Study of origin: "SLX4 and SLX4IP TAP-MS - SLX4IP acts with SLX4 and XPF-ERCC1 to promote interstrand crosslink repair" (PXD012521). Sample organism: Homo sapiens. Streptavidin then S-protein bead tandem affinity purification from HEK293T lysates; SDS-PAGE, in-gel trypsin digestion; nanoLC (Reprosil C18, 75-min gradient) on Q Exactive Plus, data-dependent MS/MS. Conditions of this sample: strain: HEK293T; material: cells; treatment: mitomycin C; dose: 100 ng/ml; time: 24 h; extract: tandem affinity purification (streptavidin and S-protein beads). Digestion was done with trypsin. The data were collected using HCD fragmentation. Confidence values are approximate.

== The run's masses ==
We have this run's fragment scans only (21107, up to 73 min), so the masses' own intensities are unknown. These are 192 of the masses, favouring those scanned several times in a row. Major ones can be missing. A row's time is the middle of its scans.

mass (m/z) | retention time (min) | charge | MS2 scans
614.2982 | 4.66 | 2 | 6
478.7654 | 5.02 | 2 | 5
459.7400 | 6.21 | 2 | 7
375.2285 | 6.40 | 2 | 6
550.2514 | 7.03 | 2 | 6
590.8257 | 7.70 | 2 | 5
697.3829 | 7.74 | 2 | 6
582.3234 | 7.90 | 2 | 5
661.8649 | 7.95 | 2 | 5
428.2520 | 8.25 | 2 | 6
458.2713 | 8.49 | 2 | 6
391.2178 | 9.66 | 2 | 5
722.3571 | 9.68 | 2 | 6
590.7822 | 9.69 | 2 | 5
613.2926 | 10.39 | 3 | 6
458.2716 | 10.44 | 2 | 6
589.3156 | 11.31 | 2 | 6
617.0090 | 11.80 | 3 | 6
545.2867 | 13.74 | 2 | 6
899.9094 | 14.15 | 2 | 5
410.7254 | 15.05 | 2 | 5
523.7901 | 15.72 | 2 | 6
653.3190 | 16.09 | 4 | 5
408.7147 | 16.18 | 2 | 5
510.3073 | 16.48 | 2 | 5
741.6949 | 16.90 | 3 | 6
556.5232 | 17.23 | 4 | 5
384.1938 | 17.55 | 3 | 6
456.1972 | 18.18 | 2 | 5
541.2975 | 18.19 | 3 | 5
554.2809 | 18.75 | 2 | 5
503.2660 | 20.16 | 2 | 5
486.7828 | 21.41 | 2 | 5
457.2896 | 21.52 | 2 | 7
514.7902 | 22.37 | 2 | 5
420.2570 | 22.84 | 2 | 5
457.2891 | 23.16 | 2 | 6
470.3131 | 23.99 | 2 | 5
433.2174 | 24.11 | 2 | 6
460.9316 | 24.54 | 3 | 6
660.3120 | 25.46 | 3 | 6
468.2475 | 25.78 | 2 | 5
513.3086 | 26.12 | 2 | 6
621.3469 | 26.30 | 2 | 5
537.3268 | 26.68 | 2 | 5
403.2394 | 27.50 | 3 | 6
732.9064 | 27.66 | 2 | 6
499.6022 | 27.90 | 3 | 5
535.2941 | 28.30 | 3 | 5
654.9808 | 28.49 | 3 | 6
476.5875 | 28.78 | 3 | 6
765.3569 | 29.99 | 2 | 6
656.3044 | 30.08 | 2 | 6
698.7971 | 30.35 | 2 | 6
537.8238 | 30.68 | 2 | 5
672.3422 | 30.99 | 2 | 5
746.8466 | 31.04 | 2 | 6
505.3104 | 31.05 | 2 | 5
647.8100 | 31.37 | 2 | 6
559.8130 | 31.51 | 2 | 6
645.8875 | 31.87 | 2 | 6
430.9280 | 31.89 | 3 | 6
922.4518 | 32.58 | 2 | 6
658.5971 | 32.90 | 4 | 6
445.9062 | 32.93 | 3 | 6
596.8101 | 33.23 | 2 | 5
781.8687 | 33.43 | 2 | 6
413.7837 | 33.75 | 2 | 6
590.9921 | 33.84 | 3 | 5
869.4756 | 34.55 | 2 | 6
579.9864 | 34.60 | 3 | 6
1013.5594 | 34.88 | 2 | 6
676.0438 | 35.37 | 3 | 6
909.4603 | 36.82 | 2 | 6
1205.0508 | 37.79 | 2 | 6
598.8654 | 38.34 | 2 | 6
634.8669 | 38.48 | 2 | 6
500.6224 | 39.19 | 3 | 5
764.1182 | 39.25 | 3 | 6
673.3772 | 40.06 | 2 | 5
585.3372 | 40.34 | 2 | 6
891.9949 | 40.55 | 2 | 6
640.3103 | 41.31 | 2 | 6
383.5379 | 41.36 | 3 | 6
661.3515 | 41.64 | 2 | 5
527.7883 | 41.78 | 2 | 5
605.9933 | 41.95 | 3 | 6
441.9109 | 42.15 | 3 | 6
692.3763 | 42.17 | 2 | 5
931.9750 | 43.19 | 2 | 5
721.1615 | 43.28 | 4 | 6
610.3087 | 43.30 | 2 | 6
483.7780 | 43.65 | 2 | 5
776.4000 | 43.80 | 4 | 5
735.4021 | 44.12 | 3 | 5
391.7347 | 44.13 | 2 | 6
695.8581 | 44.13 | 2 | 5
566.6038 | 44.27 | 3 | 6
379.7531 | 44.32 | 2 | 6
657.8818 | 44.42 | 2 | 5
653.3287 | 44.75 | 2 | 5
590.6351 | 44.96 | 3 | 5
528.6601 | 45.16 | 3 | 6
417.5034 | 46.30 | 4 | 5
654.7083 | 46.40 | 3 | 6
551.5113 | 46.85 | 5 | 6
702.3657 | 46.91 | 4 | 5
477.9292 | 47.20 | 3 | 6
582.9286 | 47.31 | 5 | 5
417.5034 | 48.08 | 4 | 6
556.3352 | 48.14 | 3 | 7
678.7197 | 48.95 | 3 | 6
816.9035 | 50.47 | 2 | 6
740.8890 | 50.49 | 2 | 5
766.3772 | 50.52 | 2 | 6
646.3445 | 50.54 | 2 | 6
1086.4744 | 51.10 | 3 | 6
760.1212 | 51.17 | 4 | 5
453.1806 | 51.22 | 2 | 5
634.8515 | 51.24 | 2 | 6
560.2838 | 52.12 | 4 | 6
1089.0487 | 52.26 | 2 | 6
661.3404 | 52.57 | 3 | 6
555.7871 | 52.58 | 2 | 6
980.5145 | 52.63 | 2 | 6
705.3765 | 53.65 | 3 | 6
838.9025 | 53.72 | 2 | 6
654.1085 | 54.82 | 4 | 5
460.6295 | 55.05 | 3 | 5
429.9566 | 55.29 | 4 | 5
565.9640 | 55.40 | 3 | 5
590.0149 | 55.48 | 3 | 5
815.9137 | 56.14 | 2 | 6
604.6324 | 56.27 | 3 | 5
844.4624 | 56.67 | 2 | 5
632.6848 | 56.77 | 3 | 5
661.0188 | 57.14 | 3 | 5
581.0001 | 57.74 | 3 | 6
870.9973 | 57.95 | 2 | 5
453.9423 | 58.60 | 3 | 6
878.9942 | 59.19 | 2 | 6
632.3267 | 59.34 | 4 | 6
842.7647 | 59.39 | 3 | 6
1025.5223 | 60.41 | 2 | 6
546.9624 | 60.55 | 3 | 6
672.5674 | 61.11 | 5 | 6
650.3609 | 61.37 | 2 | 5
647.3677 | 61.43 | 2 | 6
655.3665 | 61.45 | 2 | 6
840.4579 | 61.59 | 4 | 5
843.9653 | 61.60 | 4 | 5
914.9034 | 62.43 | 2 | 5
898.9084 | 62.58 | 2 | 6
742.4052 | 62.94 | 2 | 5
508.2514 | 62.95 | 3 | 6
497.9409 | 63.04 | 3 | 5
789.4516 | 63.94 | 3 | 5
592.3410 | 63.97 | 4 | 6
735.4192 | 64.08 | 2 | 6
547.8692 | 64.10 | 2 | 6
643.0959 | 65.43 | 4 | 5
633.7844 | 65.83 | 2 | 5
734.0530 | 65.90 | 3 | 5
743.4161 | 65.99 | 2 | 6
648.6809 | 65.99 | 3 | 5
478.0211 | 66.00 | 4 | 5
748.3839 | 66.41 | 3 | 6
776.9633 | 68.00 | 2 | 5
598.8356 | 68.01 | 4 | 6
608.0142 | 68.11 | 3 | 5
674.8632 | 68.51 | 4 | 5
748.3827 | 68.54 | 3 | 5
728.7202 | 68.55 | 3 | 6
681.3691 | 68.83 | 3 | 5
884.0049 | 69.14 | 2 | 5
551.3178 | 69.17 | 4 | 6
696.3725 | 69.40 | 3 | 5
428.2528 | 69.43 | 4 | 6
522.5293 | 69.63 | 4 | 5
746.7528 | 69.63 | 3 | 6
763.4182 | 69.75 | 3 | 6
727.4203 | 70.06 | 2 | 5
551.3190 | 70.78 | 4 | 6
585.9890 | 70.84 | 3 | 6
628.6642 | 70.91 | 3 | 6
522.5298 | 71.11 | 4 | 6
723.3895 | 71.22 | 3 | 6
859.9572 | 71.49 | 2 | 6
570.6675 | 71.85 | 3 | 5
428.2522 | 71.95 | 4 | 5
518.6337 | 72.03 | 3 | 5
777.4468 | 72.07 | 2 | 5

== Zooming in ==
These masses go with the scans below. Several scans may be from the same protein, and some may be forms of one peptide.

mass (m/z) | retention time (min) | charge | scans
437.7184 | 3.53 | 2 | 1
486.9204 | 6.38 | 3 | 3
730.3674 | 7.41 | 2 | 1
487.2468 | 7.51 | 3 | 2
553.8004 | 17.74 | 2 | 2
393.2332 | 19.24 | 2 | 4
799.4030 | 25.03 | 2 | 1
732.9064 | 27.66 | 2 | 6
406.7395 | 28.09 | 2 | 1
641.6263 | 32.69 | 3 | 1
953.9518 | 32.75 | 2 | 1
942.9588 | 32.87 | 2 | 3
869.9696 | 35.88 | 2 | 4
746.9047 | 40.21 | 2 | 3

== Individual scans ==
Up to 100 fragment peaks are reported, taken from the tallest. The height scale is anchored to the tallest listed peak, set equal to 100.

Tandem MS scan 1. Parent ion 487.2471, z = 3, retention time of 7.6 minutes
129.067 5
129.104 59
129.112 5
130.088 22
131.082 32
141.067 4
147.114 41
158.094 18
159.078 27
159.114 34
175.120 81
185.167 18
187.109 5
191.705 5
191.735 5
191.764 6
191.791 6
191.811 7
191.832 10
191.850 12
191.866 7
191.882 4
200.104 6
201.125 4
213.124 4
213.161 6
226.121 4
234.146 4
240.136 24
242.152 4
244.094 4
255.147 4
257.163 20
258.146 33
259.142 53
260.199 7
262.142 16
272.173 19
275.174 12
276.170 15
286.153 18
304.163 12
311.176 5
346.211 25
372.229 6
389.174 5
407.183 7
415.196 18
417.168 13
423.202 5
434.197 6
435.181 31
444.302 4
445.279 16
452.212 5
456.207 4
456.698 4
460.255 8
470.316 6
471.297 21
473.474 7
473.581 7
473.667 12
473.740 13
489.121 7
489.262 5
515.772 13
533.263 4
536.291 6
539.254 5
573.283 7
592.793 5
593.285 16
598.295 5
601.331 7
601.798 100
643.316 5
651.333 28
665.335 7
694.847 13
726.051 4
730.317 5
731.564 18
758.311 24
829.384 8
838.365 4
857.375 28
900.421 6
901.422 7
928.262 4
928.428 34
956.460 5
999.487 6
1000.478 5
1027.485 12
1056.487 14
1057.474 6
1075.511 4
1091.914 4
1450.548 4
Best candidate: ASVGN(deam)REGNEVAQK
Assignment confidence: strong, 90%
Other candidates: ASVGNREGN(deam)EVAQK, very weak, 5%
From: Structure-specific endonuclease subunit SLX4 (SLX4, Q8IY92)
Ions assigned (first sequence): 147.11 -> y1+; 275.17 -> y2+; 346.21 -> y3+; 445.28 -> y4+; 515.77 -> y9++; 573.28 -> y10++; 601.80 -> y11++; 651.33 -> y12++; 694.85 -> y13++; 159.08 -> b2+; 258.15 -> b3+; 593.29 -> b12++; 129.10 -> y1-H2O+; 130.09 -> y1-NH3+; 257.16 -> y2-H2O+; 592.79 -> y11-H2O++; 141.07 -> b2-H2O+; 240.14 -> b3-H2O+; 131.08 -> a2+

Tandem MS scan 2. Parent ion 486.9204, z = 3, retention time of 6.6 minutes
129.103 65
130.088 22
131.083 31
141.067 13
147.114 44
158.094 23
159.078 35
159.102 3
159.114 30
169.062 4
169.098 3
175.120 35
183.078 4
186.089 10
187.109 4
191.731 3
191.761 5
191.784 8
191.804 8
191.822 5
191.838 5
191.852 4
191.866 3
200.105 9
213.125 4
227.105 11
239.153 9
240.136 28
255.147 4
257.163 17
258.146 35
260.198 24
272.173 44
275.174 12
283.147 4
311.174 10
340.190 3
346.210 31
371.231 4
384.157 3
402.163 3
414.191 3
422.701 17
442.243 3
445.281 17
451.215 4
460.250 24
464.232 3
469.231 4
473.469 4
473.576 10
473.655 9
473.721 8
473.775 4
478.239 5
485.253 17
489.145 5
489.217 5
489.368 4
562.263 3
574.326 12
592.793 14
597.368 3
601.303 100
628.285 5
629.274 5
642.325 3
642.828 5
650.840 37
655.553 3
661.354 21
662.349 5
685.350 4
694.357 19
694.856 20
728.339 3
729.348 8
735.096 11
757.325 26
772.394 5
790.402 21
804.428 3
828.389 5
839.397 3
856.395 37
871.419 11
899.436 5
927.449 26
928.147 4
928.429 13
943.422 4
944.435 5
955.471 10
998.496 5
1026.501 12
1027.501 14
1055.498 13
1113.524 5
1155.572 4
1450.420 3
Compared with scan 1, this peptide measures about 0.98 Da lighter. The peaks in common include that scan's b2+, b3+, y1+, y2+, y3+ and y4+. Moved by the same mass, divided by the ion's charge: scan 1's b12++ to 592.79, y11++ to 601.30, y12++ to 650.84, y13++ to 694.36.
Best candidate: ASVGNREGNEVAQK
Assignment confidence: very strong, 99%
From: Structure-specific endonuclease subunit SLX4 (SLX4, Q8IY92)
Ions assigned: 147.11 -> y1+; 275.17 -> y2+; 346.21 -> y3+; 445.28 -> y4+; 574.33 -> y5+; 601.30 -> y11++; 650.84 -> y12++; 694.36 -> y13++; 159.08 -> b2+; 258.15 -> b3+; 592.79 -> b12++; 129.10 -> y1-H2O+; 130.09 -> y1-NH3+; 257.16 -> y2-H2O+; 642.33 -> y12-NH3++; 685.35 -> y13-H2O++; 141.07 -> b2-H2O+; 240.14 -> b3-H2O+; 131.08 -> a2+; 694.86 -> y13++ M+1

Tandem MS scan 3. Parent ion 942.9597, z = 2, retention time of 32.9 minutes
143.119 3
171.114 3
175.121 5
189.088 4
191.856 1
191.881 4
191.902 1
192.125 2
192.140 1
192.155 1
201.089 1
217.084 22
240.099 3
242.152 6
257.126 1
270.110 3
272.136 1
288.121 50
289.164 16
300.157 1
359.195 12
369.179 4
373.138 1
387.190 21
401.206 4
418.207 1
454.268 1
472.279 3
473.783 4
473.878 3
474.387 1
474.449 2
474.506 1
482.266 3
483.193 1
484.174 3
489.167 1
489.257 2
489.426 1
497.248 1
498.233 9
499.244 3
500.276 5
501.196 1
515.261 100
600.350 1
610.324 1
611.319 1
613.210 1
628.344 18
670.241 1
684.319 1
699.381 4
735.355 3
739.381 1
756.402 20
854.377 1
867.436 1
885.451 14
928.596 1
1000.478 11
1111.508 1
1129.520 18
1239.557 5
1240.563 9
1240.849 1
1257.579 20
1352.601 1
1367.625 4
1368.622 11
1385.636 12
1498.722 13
Best candidate: SEAVLQQEDEGALPENR
Assignment confidence: very strong, 99%
From: Structure-specific endonuclease subunit SLX4 (SLX4, Q8IY92)
Ions assigned: 175.12 -> y1+; 289.16 -> y2+; 418.21 -> y3+; 515.26 -> y4+; 628.34 -> y5+; 699.38 -> y6+; 885.45 -> y8+; 1385.64 -> y12+; 1498.72 -> y13+; 217.08 -> b2+; 288.12 -> b3+; 387.19 -> b4+; 500.28 -> b5+; 756.40 -> b7+; 1000.48 -> b9+; 1129.52 -> b10+; 1257.58 -> b12+; 272.14 -> y2-NH3+; 497.25 -> y4-H2O+; 498.23 -> y4-NH3+; 611.32 -> y5-NH3+; 739.38 -> y7-NH3+; 1240.56 -> y11-NH3+; 1367.63 -> y12-H2O+; 1368.62 -> y12-NH3+; 684.32 -> y12-H2O++; 270.11 -> b3-H2O+; 369.18 -> b4-H2O+; 482.27 -> b5-H2O+; 610.32 -> b6-H2O+; 867.44 -> b8-H2O+; 1111.51 -> b10-H2O+; 1239.56 -> b12-H2O+; 189.09 -> a2+; 359.20 -> a4+; 472.28 -> a5+; 143.12 -> int AV-CO; 171.11 -> int AV; 201.09 -> int EA; 242.15 -> int LQ; 257.13 -> int QQ; 300.16 -> int EAV; 373.14 -> int QED; 501.20 -> int QQED

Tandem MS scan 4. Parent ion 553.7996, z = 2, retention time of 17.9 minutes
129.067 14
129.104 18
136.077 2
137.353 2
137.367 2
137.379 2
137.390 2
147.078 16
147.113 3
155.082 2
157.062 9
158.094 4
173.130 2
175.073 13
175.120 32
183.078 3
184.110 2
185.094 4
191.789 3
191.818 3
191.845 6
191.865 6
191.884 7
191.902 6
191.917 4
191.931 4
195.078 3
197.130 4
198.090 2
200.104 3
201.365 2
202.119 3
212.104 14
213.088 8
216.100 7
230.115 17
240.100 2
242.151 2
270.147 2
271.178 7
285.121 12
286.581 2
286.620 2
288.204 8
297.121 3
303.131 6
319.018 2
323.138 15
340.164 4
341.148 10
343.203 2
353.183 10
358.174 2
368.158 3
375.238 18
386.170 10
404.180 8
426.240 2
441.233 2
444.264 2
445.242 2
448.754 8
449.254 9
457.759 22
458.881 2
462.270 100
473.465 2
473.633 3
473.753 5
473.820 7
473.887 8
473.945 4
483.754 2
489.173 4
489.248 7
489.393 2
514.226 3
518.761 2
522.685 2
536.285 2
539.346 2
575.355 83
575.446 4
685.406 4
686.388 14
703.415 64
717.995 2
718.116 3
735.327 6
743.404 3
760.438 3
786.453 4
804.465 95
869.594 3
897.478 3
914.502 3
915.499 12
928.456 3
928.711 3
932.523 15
Best candidate: SSQTQISSLR
Assignment confidence: very strong, 99%
From: Structure-specific endonuclease subunit SLX4 (SLX4, Q8IY92)
Ions assigned: 175.12 -> y1+; 288.20 -> y2+; 375.24 -> y3+; 462.27 -> y4+; 575.36 -> y5+; 703.42 -> y6+; 804.47 -> y7+; 932.52 -> y8+; 175.07 -> b2+; 303.13 -> b3+; 404.18 -> b4+; 158.09 -> y1-NH3+; 271.18 -> y2-NH3+; 444.26 -> y4-H2O+; 445.24 -> y4-NH3+; 685.41 -> y6-H2O+; 686.39 -> y6-NH3+; 343.20 -> y6-H2O++; 786.45 -> y7-H2O+; 915.50 -> y8-NH3+; 457.76 -> y8-H2O++; 157.06 -> b2-H2O+; 285.12 -> b3-H2O+; 386.17 -> b4-H2O+; 514.23 -> b5-H2O+; 147.08 -> a2+; 198.09 -> int SQ-H2O; 202.12 -> int QT-CO; 212.10 -> int QT-H2O; 216.10 -> int SQ; 230.12 -> int QT; 242.15 -> int QI; 340.16 -> int QTQ-H2O; 358.17 -> int QTQ

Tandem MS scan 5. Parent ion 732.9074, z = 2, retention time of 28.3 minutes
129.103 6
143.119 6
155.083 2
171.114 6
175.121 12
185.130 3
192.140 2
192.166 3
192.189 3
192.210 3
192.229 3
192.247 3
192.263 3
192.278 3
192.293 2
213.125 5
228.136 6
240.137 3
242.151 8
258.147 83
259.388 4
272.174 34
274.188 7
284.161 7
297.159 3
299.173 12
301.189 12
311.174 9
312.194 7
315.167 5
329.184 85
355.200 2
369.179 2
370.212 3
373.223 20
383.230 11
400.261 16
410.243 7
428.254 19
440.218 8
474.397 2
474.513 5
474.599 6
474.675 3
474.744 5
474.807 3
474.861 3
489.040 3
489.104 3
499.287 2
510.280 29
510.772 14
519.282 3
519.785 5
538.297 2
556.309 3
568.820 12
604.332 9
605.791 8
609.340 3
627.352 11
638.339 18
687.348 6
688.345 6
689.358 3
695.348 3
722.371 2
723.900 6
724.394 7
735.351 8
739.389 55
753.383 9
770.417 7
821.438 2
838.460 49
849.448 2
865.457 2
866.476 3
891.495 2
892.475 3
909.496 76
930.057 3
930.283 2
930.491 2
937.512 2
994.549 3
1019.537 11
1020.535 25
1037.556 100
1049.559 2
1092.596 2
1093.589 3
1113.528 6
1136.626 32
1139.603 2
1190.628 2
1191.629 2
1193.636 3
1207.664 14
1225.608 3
Best candidate: SGLAVQAVTQHTPR
Assignment confidence: very strong, 99%
From: Structure-specific endonuclease subunit SLX4 (SLX4, Q8IY92)
Ions assigned: 175.12 -> y1+; 272.17 -> y2+; 373.22 -> y3+; 510.28 -> y4+; 638.34 -> y5+; 739.39 -> y6+; 838.46 -> y7+; 909.50 -> y8+; 1037.56 -> y9+; 519.28 -> y9++; 1136.63 -> y10+; 568.82 -> y10++; 1207.66 -> y11+; 604.33 -> y11++; 258.15 -> b3+; 329.18 -> b4+; 428.25 -> b5+; 556.31 -> b6+; 627.35 -> b7+; 1092.60 -> b11+; 1193.64 -> b12+; 821.44 -> y7-NH3+; 892.48 -> y8-NH3+; 1019.54 -> y9-H2O+; 1020.54 -> y9-NH3+; 510.77 -> y9-NH3++; 1190.63 -> y11-NH3+; 240.14 -> b3-H2O+; 311.17 -> b4-H2O+; 410.24 -> b5-H2O+; 538.30 -> b6-H2O+; 609.34 -> b7-H2O+; 937.51 -> b10-H2O+; 301.19 -> a4+; 400.26 -> a5+; 723.90 -> prec-H2O++; 724.39 -> prec-NH3++; 143.12 -> int GL-CO; 171.11 -> int GL; 185.13 -> int LA; 228.14 -> int VQ; 242.15 -> int GLA; 299.17 -> int AVQ; 370.21 -> int AVQA; 1191.63 -> y11-NH3+ M+1

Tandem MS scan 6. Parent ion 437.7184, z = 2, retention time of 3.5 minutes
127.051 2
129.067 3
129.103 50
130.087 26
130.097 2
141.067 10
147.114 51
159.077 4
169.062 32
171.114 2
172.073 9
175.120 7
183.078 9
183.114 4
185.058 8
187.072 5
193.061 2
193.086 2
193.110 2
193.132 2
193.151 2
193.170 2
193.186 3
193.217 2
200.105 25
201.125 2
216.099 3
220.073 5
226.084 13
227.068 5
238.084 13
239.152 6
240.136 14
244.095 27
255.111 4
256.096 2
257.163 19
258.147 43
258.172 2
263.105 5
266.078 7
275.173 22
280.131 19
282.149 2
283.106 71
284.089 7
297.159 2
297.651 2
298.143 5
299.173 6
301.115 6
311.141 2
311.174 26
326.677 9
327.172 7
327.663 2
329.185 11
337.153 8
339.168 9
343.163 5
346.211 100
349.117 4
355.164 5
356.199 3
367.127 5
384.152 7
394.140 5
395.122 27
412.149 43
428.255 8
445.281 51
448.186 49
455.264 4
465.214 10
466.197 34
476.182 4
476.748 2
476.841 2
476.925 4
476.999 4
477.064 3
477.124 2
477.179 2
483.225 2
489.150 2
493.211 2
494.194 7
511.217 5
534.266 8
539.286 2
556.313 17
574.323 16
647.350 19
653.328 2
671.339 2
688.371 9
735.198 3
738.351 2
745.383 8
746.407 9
Against scan 2, the neutral mass is about 584.32 Da lighter. Recurring here: scan 2's y1+, y2+, y3+, y4+ and y5+.
Best candidate: EGNEVAQK
Assignment confidence: strong, 90%
From: Structure-specific endonuclease subunit SLX4 (SLX4, Q8IY92)
Ions assigned: 147.11 -> y1+; 275.17 -> y2+; 346.21 -> y3+; 445.28 -> y4+; 574.32 -> y5+; 688.37 -> y6+; 745.38 -> y7+; 187.07 -> b2+; 301.12 -> b3+; 129.10 -> y1-H2O+; 130.09 -> y1-NH3+; 257.16 -> y2-H2O+; 258.15 -> y2-NH3+; 329.19 -> y3-NH3+; 428.26 -> y4-NH3+; 556.31 -> y5-H2O+; 671.34 -> y6-NH3+; 169.06 -> b2-H2O+; 283.11 -> b3-H2O+; 284.09 -> b3-NH3+; 412.15 -> b4-H2O+; 511.22 -> b5-H2O+; 159.08 -> a2+; 171.11 -> int VA; 172.07 -> int GN; 200.11 -> int AQ; 216.10 -> int NE-CO; 226.08 -> int NE-H2O; 244.10 -> int NE; 299.17 -> int VAQ; 343.16 -> int NEV

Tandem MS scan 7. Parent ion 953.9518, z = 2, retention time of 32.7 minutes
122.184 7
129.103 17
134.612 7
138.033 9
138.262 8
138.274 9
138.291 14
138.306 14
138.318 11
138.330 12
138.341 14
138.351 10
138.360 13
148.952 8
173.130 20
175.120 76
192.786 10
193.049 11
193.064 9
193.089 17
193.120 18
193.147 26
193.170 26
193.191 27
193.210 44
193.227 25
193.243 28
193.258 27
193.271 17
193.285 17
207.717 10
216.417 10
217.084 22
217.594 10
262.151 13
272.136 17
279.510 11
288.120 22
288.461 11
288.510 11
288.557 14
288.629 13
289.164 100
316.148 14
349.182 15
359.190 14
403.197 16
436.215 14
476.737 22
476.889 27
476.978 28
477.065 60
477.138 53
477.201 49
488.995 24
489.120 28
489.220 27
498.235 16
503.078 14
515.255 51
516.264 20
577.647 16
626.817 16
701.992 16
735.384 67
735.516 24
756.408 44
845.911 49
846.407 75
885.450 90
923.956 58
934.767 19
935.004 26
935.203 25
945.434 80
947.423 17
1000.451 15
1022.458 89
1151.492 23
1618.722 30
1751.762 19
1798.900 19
Best candidate: SEAVLQQEDEGALPENR plus a sodium ion in place of a proton (+21.982 Da), site not determined
Assignment confidence: weak, 40%
Other candidates: anything else, weak, 60%
From: Structure-specific endonuclease subunit SLX4 (SLX4, Q8IY92), if the peptide is right
Ions assigned: 175.12 -> y1+; 289.16 -> y2+; 515.26 -> y4+; 756.41 -> y7+; 885.45 -> y8+; 845.91 -> y15++; 217.08 -> b2+; 288.12 -> b3+; 1022.46 -> b9+; 1151.49 -> b10+; 1618.72 -> b15+; 272.14 -> y2-NH3+; 498.24 -> y4-NH3+; 945.43 -> prec-NH3++; 846.41 -> y15++ M+1

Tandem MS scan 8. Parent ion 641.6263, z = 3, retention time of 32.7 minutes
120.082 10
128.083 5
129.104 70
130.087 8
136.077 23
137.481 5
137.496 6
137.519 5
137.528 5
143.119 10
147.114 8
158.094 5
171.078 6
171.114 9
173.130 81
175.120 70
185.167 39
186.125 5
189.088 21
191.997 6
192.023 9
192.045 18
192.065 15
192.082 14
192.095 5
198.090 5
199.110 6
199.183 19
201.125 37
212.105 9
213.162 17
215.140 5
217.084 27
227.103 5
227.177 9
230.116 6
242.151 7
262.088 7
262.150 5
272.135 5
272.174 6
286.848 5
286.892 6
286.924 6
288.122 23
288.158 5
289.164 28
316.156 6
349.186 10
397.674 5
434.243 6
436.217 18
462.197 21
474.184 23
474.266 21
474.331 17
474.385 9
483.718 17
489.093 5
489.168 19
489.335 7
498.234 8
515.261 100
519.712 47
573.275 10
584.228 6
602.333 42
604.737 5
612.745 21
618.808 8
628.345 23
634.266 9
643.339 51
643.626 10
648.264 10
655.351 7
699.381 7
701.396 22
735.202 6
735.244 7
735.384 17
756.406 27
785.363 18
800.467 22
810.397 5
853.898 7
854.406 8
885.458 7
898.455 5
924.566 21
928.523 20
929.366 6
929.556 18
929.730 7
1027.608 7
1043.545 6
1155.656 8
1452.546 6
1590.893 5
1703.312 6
Relative to scan 3, this peptide measures about 37.95 Da heavier. Shared peaks include that scan's b2+, b3+, y1+, y2+, y4+, y5+, y6+ and y8+.
Best candidate: SEAVLQQEDEGALPENR + a calcium ion in place of two protons (+37.947 Da) (site open)
Assignment confidence: strong, 90%
From: Structure-specific endonuclease subunit SLX4 (SLX4, Q8IY92)
Ions assigned: 175.12 -> y1+; 289.16 -> y2+; 515.26 -> y4+; 628.35 -> y5+; 699.38 -> y6+; 756.41 -> y7+; 885.46 -> y8+; 519.71 -> y9++; 648.26 -> y11++; 853.90 -> y15++; 217.08 -> b2+; 288.12 -> b3+; 158.09 -> y1-NH3+; 272.14 -> y2-NH3+; 498.23 -> y4-NH3+; 189.09 -> a2+; 242.15 -> int GAL; 854.41 -> y15++ M+1

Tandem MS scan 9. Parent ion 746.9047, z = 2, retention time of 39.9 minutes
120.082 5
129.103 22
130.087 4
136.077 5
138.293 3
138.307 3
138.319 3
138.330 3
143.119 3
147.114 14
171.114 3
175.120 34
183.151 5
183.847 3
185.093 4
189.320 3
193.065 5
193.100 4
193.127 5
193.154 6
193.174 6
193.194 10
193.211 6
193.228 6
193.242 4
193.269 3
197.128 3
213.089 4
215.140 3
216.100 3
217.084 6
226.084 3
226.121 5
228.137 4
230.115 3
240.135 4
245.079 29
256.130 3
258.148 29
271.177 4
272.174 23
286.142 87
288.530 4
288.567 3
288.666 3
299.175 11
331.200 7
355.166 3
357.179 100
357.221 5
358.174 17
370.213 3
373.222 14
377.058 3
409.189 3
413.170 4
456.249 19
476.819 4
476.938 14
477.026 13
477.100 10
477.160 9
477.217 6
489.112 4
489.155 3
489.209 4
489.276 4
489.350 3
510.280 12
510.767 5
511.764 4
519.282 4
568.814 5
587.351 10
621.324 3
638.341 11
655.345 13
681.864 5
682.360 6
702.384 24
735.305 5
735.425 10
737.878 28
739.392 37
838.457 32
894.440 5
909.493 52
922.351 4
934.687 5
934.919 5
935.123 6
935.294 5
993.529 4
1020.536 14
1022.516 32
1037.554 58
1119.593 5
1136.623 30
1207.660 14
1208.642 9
Compared with scan 5, the neutral mass is about 27.99 Da heavier. The peaks in common include scan 5's y6+, y7+, y8+, y9+, y9++, y10+, y10++ and y11+. Moved by the same mass: that scan's b3+ to 286.14, b4+ to 357.18, b5+ to 456.25, b7+ to 655.35.
Best candidate: (fo)-SGLAVQAVTQHTPR
Assignment confidence: strong, 85%
Other candidates: anything else, very weak, 15%
From: Structure-specific endonuclease subunit SLX4 (SLX4, Q8IY92)
Ions assigned: 175.12 -> y1+; 272.17 -> y2+; 373.22 -> y3+; 510.28 -> y4+; 638.34 -> y5+; 739.39 -> y6+; 838.46 -> y7+; 909.49 -> y8+; 1037.55 -> y9+; 519.28 -> y9++; 1136.62 -> y10+; 568.81 -> y10++; 1207.66 -> y11+; 286.14 -> b3+; 357.18 -> b4+; 456.25 -> b5+; 655.35 -> b7+; 1020.54 -> y9-NH3+; 510.77 -> y9-NH3++; 1119.59 -> y10-NH3+; 258.15 -> a3+; 143.12 -> int GL-CO; 171.11 -> int GL; 228.14 -> int VQ; 230.12 -> int TQ; 299.18 -> int AVQ; 370.21 -> int AVQA

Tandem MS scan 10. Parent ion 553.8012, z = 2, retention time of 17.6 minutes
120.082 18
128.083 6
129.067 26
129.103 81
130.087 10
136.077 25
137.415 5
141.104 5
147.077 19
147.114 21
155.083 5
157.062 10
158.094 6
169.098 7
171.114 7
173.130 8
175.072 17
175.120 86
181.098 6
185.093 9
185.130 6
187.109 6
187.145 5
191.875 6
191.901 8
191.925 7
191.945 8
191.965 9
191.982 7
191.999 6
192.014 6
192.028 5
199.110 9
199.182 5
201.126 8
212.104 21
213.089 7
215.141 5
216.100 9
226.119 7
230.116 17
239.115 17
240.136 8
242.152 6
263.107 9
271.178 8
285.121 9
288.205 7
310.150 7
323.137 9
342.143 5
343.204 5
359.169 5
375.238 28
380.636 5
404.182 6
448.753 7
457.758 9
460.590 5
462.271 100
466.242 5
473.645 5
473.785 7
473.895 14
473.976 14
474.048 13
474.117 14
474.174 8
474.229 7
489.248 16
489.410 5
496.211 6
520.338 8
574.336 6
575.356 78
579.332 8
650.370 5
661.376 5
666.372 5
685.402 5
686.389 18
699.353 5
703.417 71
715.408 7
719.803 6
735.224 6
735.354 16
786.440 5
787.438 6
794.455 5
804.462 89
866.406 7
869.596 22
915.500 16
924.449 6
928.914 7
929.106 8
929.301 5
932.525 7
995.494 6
Same precursor as scan 4 and at about the same time. The peaks in common include scan 4's y1+, y2+, y3+, y4+, y5+, y6+, y7+ and y8+.
Best candidate: SSQTQISSLR
Assignment confidence: very strong, 99%
From: Structure-specific endonuclease subunit SLX4 (SLX4, Q8IY92)
Ions assigned: 175.12 -> y1+; 288.21 -> y2+; 375.24 -> y3+; 462.27 -> y4+; 575.36 -> y5+; 703.42 -> y6+; 804.46 -> y7+; 932.53 -> y8+; 175.07 -> b2+; 404.18 -> b4+; 158.09 -> y1-NH3+; 271.18 -> y2-NH3+; 685.40 -> y6-H2O+; 686.39 -> y6-NH3+; 343.20 -> y6-H2O++; 787.44 -> y7-NH3+; 915.50 -> y8-NH3+; 457.76 -> y8-H2O++; 157.06 -> b2-H2O+; 285.12 -> b3-H2O+; 147.08 -> a2+; 173.13 -> int IS-CO; 201.13 -> int IS; 212.10 -> int QT-H2O; 216.10 -> int SQ; 230.12 -> int QT; 242.15 -> int QI

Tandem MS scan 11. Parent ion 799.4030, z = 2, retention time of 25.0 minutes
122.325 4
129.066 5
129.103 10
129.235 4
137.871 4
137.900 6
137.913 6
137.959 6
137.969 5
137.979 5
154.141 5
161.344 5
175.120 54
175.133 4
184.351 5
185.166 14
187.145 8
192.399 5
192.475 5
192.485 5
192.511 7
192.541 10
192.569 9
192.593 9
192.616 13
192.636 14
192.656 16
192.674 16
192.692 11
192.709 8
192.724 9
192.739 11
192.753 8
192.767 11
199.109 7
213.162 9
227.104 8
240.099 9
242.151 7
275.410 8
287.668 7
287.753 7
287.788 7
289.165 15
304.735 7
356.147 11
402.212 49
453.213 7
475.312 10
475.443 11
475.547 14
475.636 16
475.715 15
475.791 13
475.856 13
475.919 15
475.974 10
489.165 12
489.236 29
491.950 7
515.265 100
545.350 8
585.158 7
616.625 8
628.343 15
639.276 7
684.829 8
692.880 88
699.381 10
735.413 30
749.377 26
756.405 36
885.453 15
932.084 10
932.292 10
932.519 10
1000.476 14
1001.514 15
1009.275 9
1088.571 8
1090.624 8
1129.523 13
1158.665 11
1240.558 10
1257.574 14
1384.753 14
Relative to scan 3, the neutral mass is about 287.11 Da lighter. Shared peaks include that scan's y1+, y2+, y4+, y5+, y6+ and y8+. Moved by the same mass: that scan's b5+ to 213.16 (b2+ here).
Best candidate: VLQQEDEGALPENR
Assignment confidence: very strong, 99%
From: Structure-specific endonuclease subunit SLX4 (SLX4, Q8IY92)
Ions assigned: 175.12 -> y1+; 289.17 -> y2+; 515.27 -> y4+; 628.34 -> y5+; 699.38 -> y6+; 756.41 -> y7+; 885.45 -> y8+; 1000.48 -> y9+; 1129.52 -> y10+; 1257.57 -> y11+; 213.16 -> b2+; 1240.56 -> y11-NH3+; 185.17 -> a2+; 242.15 -> int GAL

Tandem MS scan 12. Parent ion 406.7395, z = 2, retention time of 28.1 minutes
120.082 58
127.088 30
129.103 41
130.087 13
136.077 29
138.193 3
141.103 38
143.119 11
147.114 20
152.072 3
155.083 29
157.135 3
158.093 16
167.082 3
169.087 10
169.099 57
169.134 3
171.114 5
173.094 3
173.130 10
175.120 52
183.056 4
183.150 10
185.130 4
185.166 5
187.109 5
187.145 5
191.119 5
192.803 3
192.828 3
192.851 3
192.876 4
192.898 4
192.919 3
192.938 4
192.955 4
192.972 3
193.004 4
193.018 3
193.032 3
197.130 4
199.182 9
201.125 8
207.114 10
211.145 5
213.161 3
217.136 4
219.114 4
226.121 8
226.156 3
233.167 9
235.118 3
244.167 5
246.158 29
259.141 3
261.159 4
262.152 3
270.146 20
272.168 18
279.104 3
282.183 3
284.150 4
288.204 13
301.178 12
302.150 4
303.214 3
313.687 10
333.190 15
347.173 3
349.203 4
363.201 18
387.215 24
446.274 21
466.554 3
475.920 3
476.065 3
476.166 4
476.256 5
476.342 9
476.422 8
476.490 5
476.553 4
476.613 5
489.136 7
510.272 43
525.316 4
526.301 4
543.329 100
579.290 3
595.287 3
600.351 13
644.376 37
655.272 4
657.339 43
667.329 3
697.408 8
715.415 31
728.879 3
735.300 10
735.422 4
Best candidate: PATPLASR
Assignment confidence: very strong, 99%
From: Structure-specific endonuclease subunit SLX4 (SLX4, Q8IY92)
Ions assigned: 175.12 -> y1+; 262.15 -> y2+; 333.19 -> y3+; 446.27 -> y4+; 543.33 -> y5+; 272.17 -> y5++; 644.38 -> y6+; 715.42 -> y7+; 169.10 -> b2+; 270.15 -> b3+; 158.09 -> y1-NH3+; 525.32 -> y5-H2O+; 526.30 -> y5-NH3+; 313.69 -> y6-H2O++; 697.41 -> y7-H2O+; 349.20 -> y7-H2O++; 141.10 -> a2+; 282.18 -> int PLA

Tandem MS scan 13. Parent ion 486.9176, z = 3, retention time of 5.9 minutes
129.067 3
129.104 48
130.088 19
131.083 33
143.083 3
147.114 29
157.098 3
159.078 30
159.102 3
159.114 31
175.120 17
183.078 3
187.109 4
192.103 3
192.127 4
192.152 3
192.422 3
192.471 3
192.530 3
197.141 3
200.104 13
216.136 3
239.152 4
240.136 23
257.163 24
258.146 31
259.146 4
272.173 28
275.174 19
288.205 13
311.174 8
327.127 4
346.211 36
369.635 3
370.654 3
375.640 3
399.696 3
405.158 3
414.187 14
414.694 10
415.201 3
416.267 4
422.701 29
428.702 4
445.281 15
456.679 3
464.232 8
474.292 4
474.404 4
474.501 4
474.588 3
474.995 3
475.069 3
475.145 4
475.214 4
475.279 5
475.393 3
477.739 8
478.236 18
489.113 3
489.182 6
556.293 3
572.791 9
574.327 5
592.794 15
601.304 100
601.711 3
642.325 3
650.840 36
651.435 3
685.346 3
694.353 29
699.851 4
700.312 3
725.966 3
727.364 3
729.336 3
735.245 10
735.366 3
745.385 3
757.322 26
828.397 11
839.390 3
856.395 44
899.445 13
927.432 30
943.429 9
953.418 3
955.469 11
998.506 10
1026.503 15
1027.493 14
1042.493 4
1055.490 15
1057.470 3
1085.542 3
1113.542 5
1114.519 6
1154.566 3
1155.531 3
Same precursor as scan 2. Recurring here: scan 2's y1+, y2+, y3+, y4+, y5+, y11++, y12++ and y13++.
Best candidate: ASVGNREGNEVAQK
Assignment confidence: very strong, 99%
From: Structure-specific endonuclease subunit SLX4 (SLX4, Q8IY92)
Ions assigned: 147.11 -> y1+; 275.17 -> y2+; 346.21 -> y3+; 445.28 -> y4+; 574.33 -> y5+; 745.39 -> y7+; 572.79 -> y10++; 601.30 -> y11++; 650.84 -> y12++; 694.35 -> y13++; 159.08 -> b2+; 258.15 -> b3+; 1113.54 -> b11+; 592.79 -> b12++; 129.10 -> y1-H2O+; 130.09 -> y1-NH3+; 257.16 -> y2-H2O+; 642.33 -> y12-NH3++; 685.35 -> y13-H2O++; 240.14 -> b3-H2O+; 131.08 -> a2+; 1085.54 -> a11+; 157.10 -> int VG; 159.11 -> int SV-CO; 187.11 -> int SV; 200.10 -> int AQ

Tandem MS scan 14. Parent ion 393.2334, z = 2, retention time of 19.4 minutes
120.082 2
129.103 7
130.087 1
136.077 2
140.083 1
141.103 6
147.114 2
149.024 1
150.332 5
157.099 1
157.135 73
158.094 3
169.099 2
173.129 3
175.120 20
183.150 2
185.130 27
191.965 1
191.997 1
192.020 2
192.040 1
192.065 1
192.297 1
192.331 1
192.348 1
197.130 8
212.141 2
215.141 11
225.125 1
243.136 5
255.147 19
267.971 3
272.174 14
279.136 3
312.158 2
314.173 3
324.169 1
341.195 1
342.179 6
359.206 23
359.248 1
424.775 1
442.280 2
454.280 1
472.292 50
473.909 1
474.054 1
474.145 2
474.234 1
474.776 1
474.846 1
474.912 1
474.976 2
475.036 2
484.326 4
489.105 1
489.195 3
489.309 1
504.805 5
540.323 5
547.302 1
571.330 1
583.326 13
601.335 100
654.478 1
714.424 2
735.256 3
Best candidate: ALEISPR
Assignment confidence: very strong, 99%
From: Structure-specific endonuclease subunit SLX4 (SLX4, Q8IY92)
Ions assigned: 175.12 -> y1+; 272.17 -> y2+; 359.21 -> y3+; 472.29 -> y4+; 601.34 -> y5+; 714.42 -> y6+; 185.13 -> b2+; 314.17 -> b3+; 158.09 -> y1-NH3+; 255.15 -> y2-NH3+; 341.20 -> y3-H2O+; 342.18 -> y3-NH3+; 454.28 -> y4-H2O+; 583.33 -> y5-H2O+; 157.14 -> a2+; 215.14 -> int LE-CO; 225.13 -> int LE-H2O; 243.14 -> int LE

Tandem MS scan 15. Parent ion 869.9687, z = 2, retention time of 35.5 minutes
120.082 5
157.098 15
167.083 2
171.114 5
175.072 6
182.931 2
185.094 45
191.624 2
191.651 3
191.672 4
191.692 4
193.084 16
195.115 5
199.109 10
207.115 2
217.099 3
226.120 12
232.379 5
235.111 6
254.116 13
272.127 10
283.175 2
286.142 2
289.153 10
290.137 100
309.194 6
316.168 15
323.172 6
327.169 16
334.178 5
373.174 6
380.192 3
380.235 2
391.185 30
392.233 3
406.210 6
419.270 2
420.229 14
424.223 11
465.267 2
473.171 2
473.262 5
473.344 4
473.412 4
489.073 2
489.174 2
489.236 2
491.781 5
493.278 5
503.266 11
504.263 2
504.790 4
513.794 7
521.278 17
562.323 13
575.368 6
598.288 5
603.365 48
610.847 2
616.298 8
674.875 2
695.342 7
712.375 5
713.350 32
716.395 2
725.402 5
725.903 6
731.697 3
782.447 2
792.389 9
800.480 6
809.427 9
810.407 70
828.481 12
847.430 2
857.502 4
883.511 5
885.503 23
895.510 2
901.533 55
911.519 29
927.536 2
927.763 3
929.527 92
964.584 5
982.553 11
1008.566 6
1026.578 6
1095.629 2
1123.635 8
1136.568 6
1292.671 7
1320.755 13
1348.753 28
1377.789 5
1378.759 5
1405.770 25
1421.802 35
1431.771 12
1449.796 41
Best candidate: FSVIRPQTPPPQTPSS
Assignment confidence: very strong, 99%
From: Structure-specific endonuclease subunit SLX4 (SLX4, Q8IY92)
Ions assigned: 193.08 -> y2+; 290.14 -> y3+; 391.19 -> y4+; 616.30 -> y6+; 713.35 -> y7+; 810.41 -> y8+; 1136.57 -> y11+; 1292.67 -> y12+; 235.11 -> b2+; 334.18 -> b3+; 603.37 -> b5+; 828.48 -> b7+; 929.53 -> b8+; 465.27 -> b8++; 1026.58 -> b9+; 513.79 -> b9++; 1123.64 -> b10+; 562.32 -> b10++; 610.85 -> b11++; 1348.75 -> b12+; 674.88 -> b12++; 1449.80 -> b13+; 725.40 -> b13++; 175.07 -> y2-H2O+; 272.13 -> y3-H2O+; 373.17 -> y4-H2O+; 598.29 -> y6-H2O+; 695.34 -> y7-H2O+; 792.39 -> y8-H2O+; 217.10 -> b2-H2O+; 316.17 -> b3-H2O+; 911.52 -> b8-H2O+; 1008.57 -> b9-H2O+; 504.79 -> b9-H2O++; 716.40 -> b13-H2O++; 207.12 -> a2+; 575.37 -> a5+; 800.48 -> a7+; 901.53 -> a8+; 1320.76 -> a12+; 1421.80 -> a13+; 157.10 -> int PS-CO; 167.08 -> int PS-H2O; 171.11 -> int TP-CO; 185.09 -> int PS; 195.12 -> int PP; 199.11 -> int TP; 226.12 -> int PQ; 286.14 -> int TPS; 323.17 -> int PPQ; 327.17 -> int PQT; 420.23 -> int PPPQ; 424.22 -> int PQTP; 521.28 -> int PQTPP; 120.08 -> Imm-F; 725.90 -> b13++ M+1

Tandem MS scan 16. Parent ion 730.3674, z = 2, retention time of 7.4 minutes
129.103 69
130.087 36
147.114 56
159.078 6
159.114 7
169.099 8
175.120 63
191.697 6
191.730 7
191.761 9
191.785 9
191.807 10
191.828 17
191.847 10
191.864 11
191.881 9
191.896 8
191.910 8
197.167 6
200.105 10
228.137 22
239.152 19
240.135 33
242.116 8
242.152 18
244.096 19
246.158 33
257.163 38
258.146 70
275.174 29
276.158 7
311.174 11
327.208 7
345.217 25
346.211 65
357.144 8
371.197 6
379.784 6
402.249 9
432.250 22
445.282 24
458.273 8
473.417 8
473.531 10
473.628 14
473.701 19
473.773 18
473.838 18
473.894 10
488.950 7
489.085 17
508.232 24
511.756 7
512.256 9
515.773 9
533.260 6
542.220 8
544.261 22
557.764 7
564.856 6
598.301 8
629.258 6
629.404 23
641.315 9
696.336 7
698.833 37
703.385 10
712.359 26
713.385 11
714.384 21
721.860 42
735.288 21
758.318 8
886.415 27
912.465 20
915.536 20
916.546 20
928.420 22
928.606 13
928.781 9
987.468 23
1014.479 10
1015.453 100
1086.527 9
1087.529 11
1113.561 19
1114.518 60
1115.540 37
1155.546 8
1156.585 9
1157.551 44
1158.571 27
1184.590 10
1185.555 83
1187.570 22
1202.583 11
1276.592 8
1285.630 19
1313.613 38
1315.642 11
Same neutral mass as scan 1, in a different charge state and at about the same time. Recurring here: that scan's b2+, b3+, y1+, y2+, y3+, y4+ and y9++.
Best candidate: ASVGN(deam)REGNEVAQK
Assignment confidence: strong, 85%
Other candidates: ASVGNREGN(deam)EVAQK, very weak, 15%
From: Structure-specific endonuclease subunit SLX4 (SLX4, Q8IY92)
Ions assigned (first sequence): 147.11 -> y1+; 275.17 -> y2+; 346.21 -> y3+; 445.28 -> y4+; 515.77 -> y9++; 1202.58 -> y11+; 159.08 -> b2+; 258.15 -> b3+; 886.42 -> b9+; 1015.45 -> b10+; 508.23 -> b10++; 1114.52 -> b11+; 557.76 -> b11++; 1185.56 -> b12+; 1313.61 -> b13+; 129.10 -> y1-H2O+; 130.09 -> y1-NH3+; 257.16 -> y2-H2O+; 1184.59 -> y11-H2O+; 240.14 -> b3-H2O+; 1086.53 -> a11+; 1285.63 -> a13+; 721.86 -> prec-NH3++; 1087.53 -> a11+ M+1

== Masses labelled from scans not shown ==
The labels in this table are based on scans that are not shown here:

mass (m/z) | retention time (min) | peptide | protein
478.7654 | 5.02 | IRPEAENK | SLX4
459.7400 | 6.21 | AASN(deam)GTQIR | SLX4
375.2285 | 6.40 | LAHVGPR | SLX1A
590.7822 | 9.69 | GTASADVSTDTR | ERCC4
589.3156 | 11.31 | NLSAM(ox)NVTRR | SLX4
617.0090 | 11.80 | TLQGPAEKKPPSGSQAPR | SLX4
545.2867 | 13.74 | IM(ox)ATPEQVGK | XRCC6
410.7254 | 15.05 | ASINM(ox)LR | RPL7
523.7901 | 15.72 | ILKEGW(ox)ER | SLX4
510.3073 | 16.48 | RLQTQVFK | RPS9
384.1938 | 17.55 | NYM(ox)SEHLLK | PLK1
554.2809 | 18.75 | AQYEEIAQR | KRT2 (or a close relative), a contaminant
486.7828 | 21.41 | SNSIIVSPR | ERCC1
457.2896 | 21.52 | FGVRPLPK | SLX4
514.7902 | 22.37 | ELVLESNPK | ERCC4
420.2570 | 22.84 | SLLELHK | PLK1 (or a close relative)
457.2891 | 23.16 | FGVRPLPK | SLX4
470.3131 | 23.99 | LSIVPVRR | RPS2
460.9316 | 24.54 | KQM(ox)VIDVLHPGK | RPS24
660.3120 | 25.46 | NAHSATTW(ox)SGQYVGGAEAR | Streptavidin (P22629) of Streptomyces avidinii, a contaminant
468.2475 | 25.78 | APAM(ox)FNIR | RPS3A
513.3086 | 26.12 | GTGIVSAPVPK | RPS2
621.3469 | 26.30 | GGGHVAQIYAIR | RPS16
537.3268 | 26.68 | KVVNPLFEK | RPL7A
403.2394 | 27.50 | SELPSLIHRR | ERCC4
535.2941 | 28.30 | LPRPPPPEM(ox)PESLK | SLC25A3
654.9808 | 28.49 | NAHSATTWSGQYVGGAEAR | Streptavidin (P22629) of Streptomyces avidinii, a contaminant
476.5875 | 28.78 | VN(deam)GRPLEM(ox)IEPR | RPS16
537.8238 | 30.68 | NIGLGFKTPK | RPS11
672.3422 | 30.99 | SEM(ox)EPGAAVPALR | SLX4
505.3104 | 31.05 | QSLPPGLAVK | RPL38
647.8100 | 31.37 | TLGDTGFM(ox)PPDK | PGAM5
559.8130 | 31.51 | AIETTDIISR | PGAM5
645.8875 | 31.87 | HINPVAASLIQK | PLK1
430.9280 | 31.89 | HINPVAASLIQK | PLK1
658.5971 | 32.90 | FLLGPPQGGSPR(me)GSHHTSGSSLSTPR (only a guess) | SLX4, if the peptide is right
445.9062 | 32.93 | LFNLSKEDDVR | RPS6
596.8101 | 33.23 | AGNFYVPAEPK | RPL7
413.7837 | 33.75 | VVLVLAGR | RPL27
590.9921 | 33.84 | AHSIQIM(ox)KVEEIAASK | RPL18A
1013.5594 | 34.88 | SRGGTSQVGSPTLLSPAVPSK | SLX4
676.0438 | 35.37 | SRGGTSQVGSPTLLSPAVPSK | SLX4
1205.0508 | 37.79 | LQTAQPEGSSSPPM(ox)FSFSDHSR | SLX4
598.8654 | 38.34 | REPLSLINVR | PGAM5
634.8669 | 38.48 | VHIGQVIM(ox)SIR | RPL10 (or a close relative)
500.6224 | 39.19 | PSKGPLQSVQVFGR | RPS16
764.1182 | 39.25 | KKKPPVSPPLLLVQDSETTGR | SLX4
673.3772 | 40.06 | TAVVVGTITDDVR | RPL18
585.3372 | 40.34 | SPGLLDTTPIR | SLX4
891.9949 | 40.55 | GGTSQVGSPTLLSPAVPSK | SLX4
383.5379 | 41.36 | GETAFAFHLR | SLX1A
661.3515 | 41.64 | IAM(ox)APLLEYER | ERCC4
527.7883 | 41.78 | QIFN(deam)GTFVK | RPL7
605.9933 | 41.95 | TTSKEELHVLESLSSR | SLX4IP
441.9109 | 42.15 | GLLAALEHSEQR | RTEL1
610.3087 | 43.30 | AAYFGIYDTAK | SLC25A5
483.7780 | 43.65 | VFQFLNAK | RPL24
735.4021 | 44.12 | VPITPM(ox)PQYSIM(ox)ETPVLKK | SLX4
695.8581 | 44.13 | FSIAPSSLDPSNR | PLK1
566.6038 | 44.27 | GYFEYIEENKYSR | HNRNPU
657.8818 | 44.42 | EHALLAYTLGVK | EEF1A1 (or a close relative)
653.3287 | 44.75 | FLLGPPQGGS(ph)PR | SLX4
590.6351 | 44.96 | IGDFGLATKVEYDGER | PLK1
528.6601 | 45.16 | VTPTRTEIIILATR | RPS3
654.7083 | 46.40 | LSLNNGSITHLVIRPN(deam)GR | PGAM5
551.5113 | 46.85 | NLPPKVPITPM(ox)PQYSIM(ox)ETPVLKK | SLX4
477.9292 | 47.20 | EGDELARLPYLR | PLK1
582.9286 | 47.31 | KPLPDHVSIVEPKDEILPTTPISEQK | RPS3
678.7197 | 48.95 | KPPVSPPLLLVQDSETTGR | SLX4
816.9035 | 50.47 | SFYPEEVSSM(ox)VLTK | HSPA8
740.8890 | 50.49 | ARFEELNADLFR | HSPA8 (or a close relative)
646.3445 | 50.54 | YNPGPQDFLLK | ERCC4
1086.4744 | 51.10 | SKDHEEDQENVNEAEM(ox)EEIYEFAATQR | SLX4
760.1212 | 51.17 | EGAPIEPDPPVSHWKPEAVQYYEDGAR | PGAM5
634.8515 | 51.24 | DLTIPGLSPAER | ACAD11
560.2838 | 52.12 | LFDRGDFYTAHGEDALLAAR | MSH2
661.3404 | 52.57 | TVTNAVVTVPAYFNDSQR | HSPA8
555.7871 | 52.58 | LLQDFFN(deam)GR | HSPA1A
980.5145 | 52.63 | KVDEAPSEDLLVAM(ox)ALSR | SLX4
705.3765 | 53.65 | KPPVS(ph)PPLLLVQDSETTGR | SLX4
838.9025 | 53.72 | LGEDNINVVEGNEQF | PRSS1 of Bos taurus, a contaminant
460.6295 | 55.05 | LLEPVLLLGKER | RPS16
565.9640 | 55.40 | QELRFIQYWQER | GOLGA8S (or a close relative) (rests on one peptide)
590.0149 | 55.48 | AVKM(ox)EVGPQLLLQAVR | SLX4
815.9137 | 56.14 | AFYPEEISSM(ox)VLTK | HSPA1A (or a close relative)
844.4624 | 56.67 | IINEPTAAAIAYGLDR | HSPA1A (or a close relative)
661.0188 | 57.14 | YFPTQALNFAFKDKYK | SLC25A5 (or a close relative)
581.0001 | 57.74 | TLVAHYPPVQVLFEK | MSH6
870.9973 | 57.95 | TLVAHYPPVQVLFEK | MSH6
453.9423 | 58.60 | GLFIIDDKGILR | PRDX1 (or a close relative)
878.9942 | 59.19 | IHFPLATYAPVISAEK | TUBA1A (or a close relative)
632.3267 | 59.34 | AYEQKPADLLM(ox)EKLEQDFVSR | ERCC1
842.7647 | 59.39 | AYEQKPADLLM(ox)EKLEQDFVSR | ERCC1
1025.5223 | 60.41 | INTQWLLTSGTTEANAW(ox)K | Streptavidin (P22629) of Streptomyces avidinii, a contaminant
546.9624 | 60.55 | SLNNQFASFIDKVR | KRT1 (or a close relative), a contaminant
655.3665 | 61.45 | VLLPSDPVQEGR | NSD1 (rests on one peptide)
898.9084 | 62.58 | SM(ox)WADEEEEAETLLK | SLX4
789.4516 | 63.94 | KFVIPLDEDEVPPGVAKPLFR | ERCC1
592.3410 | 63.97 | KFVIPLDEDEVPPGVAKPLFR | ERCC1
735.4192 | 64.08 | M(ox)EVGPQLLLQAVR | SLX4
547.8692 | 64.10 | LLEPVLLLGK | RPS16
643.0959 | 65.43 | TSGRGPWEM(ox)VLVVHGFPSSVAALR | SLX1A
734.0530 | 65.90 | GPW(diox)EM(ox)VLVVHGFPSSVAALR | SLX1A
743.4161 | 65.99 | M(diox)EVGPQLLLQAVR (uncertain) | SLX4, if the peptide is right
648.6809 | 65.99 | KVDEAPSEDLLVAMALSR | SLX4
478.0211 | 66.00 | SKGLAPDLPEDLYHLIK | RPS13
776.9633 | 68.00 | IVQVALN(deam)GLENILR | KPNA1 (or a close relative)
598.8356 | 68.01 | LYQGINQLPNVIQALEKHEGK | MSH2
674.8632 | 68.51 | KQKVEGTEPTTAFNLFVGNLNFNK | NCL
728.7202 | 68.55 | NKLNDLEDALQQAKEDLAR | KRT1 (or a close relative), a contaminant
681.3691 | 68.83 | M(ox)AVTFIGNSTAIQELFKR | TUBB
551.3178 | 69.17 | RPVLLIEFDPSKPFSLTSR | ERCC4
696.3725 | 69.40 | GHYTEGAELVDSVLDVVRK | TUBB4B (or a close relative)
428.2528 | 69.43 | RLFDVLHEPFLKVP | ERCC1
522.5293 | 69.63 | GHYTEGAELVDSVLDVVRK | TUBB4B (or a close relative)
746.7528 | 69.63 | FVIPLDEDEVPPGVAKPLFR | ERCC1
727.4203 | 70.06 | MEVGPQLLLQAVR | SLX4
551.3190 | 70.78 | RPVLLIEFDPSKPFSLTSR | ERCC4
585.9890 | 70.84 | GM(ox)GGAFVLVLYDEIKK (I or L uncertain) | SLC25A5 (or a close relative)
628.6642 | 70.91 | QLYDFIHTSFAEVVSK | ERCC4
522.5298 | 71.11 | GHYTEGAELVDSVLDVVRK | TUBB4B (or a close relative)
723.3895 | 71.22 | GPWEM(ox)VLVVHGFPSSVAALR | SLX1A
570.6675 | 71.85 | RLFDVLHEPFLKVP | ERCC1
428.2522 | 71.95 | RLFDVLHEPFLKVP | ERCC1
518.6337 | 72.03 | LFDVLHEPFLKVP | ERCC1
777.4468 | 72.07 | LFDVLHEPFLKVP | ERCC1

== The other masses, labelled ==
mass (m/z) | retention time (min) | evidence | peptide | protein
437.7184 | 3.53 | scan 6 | EGNEVAQK | SLX4
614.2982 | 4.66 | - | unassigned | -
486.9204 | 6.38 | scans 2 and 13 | ASVGNREGNEVAQK | SLX4
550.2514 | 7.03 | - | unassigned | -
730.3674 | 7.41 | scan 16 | ASVGN(deam)REGNEVAQK (site uncertain) | SLX4
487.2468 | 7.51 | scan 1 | ASVGN(deam)REGNEVAQK (site uncertain) | SLX4
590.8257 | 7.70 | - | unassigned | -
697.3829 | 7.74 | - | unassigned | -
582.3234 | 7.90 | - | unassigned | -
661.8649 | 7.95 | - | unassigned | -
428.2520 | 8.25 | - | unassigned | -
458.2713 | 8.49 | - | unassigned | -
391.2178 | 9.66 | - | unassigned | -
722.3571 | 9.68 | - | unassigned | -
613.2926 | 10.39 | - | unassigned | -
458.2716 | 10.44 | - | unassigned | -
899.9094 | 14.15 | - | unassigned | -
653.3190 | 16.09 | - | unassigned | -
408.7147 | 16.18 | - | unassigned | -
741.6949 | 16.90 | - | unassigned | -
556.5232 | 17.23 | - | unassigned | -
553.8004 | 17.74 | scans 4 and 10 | SSQTQISSLR | SLX4
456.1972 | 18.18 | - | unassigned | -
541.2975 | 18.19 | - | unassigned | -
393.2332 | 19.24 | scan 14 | ALEISPR | SLX4
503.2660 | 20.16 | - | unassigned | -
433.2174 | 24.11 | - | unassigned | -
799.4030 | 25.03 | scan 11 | VLQQEDEGALPENR | SLX4
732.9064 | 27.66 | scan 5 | SGLAVQAVTQHTPR | SLX4
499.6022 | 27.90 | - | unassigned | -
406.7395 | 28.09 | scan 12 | PATPLASR | SLX4
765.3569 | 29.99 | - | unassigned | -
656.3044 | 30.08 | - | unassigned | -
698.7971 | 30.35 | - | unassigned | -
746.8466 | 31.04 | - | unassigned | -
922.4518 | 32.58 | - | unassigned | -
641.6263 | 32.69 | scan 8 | SEAVLQQEDEGALPENR plus a calcium ion in place of two protons (+37.947 Da), site not determined | SLX4
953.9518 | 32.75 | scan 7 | SEAVLQQEDEGALPENR with a sodium ion in place of a proton (+21.982 Da); the site is not settled (only a guess) | SLX4, if the peptide is right
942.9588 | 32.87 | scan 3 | SEAVLQQEDEGALPENR | SLX4
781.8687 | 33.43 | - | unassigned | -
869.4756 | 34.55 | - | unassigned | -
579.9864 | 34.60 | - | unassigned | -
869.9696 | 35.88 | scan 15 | FSVIRPQTPPPQTPSS | SLX4
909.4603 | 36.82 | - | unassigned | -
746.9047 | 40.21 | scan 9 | (fo)-SGLAVQAVTQHTPR | SLX4
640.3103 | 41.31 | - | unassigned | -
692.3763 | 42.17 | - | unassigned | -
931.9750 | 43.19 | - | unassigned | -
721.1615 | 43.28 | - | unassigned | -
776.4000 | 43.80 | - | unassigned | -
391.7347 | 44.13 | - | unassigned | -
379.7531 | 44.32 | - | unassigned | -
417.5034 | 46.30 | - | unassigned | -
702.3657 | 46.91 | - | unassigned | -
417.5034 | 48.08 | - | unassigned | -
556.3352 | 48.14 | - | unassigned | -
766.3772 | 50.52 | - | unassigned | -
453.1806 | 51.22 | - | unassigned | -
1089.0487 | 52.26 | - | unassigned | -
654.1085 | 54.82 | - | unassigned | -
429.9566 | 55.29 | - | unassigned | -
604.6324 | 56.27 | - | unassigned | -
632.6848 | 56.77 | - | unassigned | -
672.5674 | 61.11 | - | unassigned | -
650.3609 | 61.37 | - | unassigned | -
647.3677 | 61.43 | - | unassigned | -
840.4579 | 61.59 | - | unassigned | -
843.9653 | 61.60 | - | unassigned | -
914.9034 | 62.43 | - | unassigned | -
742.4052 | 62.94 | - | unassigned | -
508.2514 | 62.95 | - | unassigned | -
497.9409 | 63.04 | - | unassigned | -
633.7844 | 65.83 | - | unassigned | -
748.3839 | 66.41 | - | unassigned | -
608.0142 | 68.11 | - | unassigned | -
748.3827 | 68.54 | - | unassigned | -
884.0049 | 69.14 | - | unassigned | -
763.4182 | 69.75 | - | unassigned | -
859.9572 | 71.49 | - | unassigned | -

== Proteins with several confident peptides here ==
- Scans 1, 2, 3, 4, 5, 6, 8, 9, 10, 11, 12, 13, 14, 15 and 16: 9 peptides of Structure-specific endonuclease subunit SLX4 (SLX4, Q8IY92). These scans cover residues 1181-1187, 1210-1226, 1258-1265 and 1270-1323 of its 1834 residues. Scan 7 may belong here too.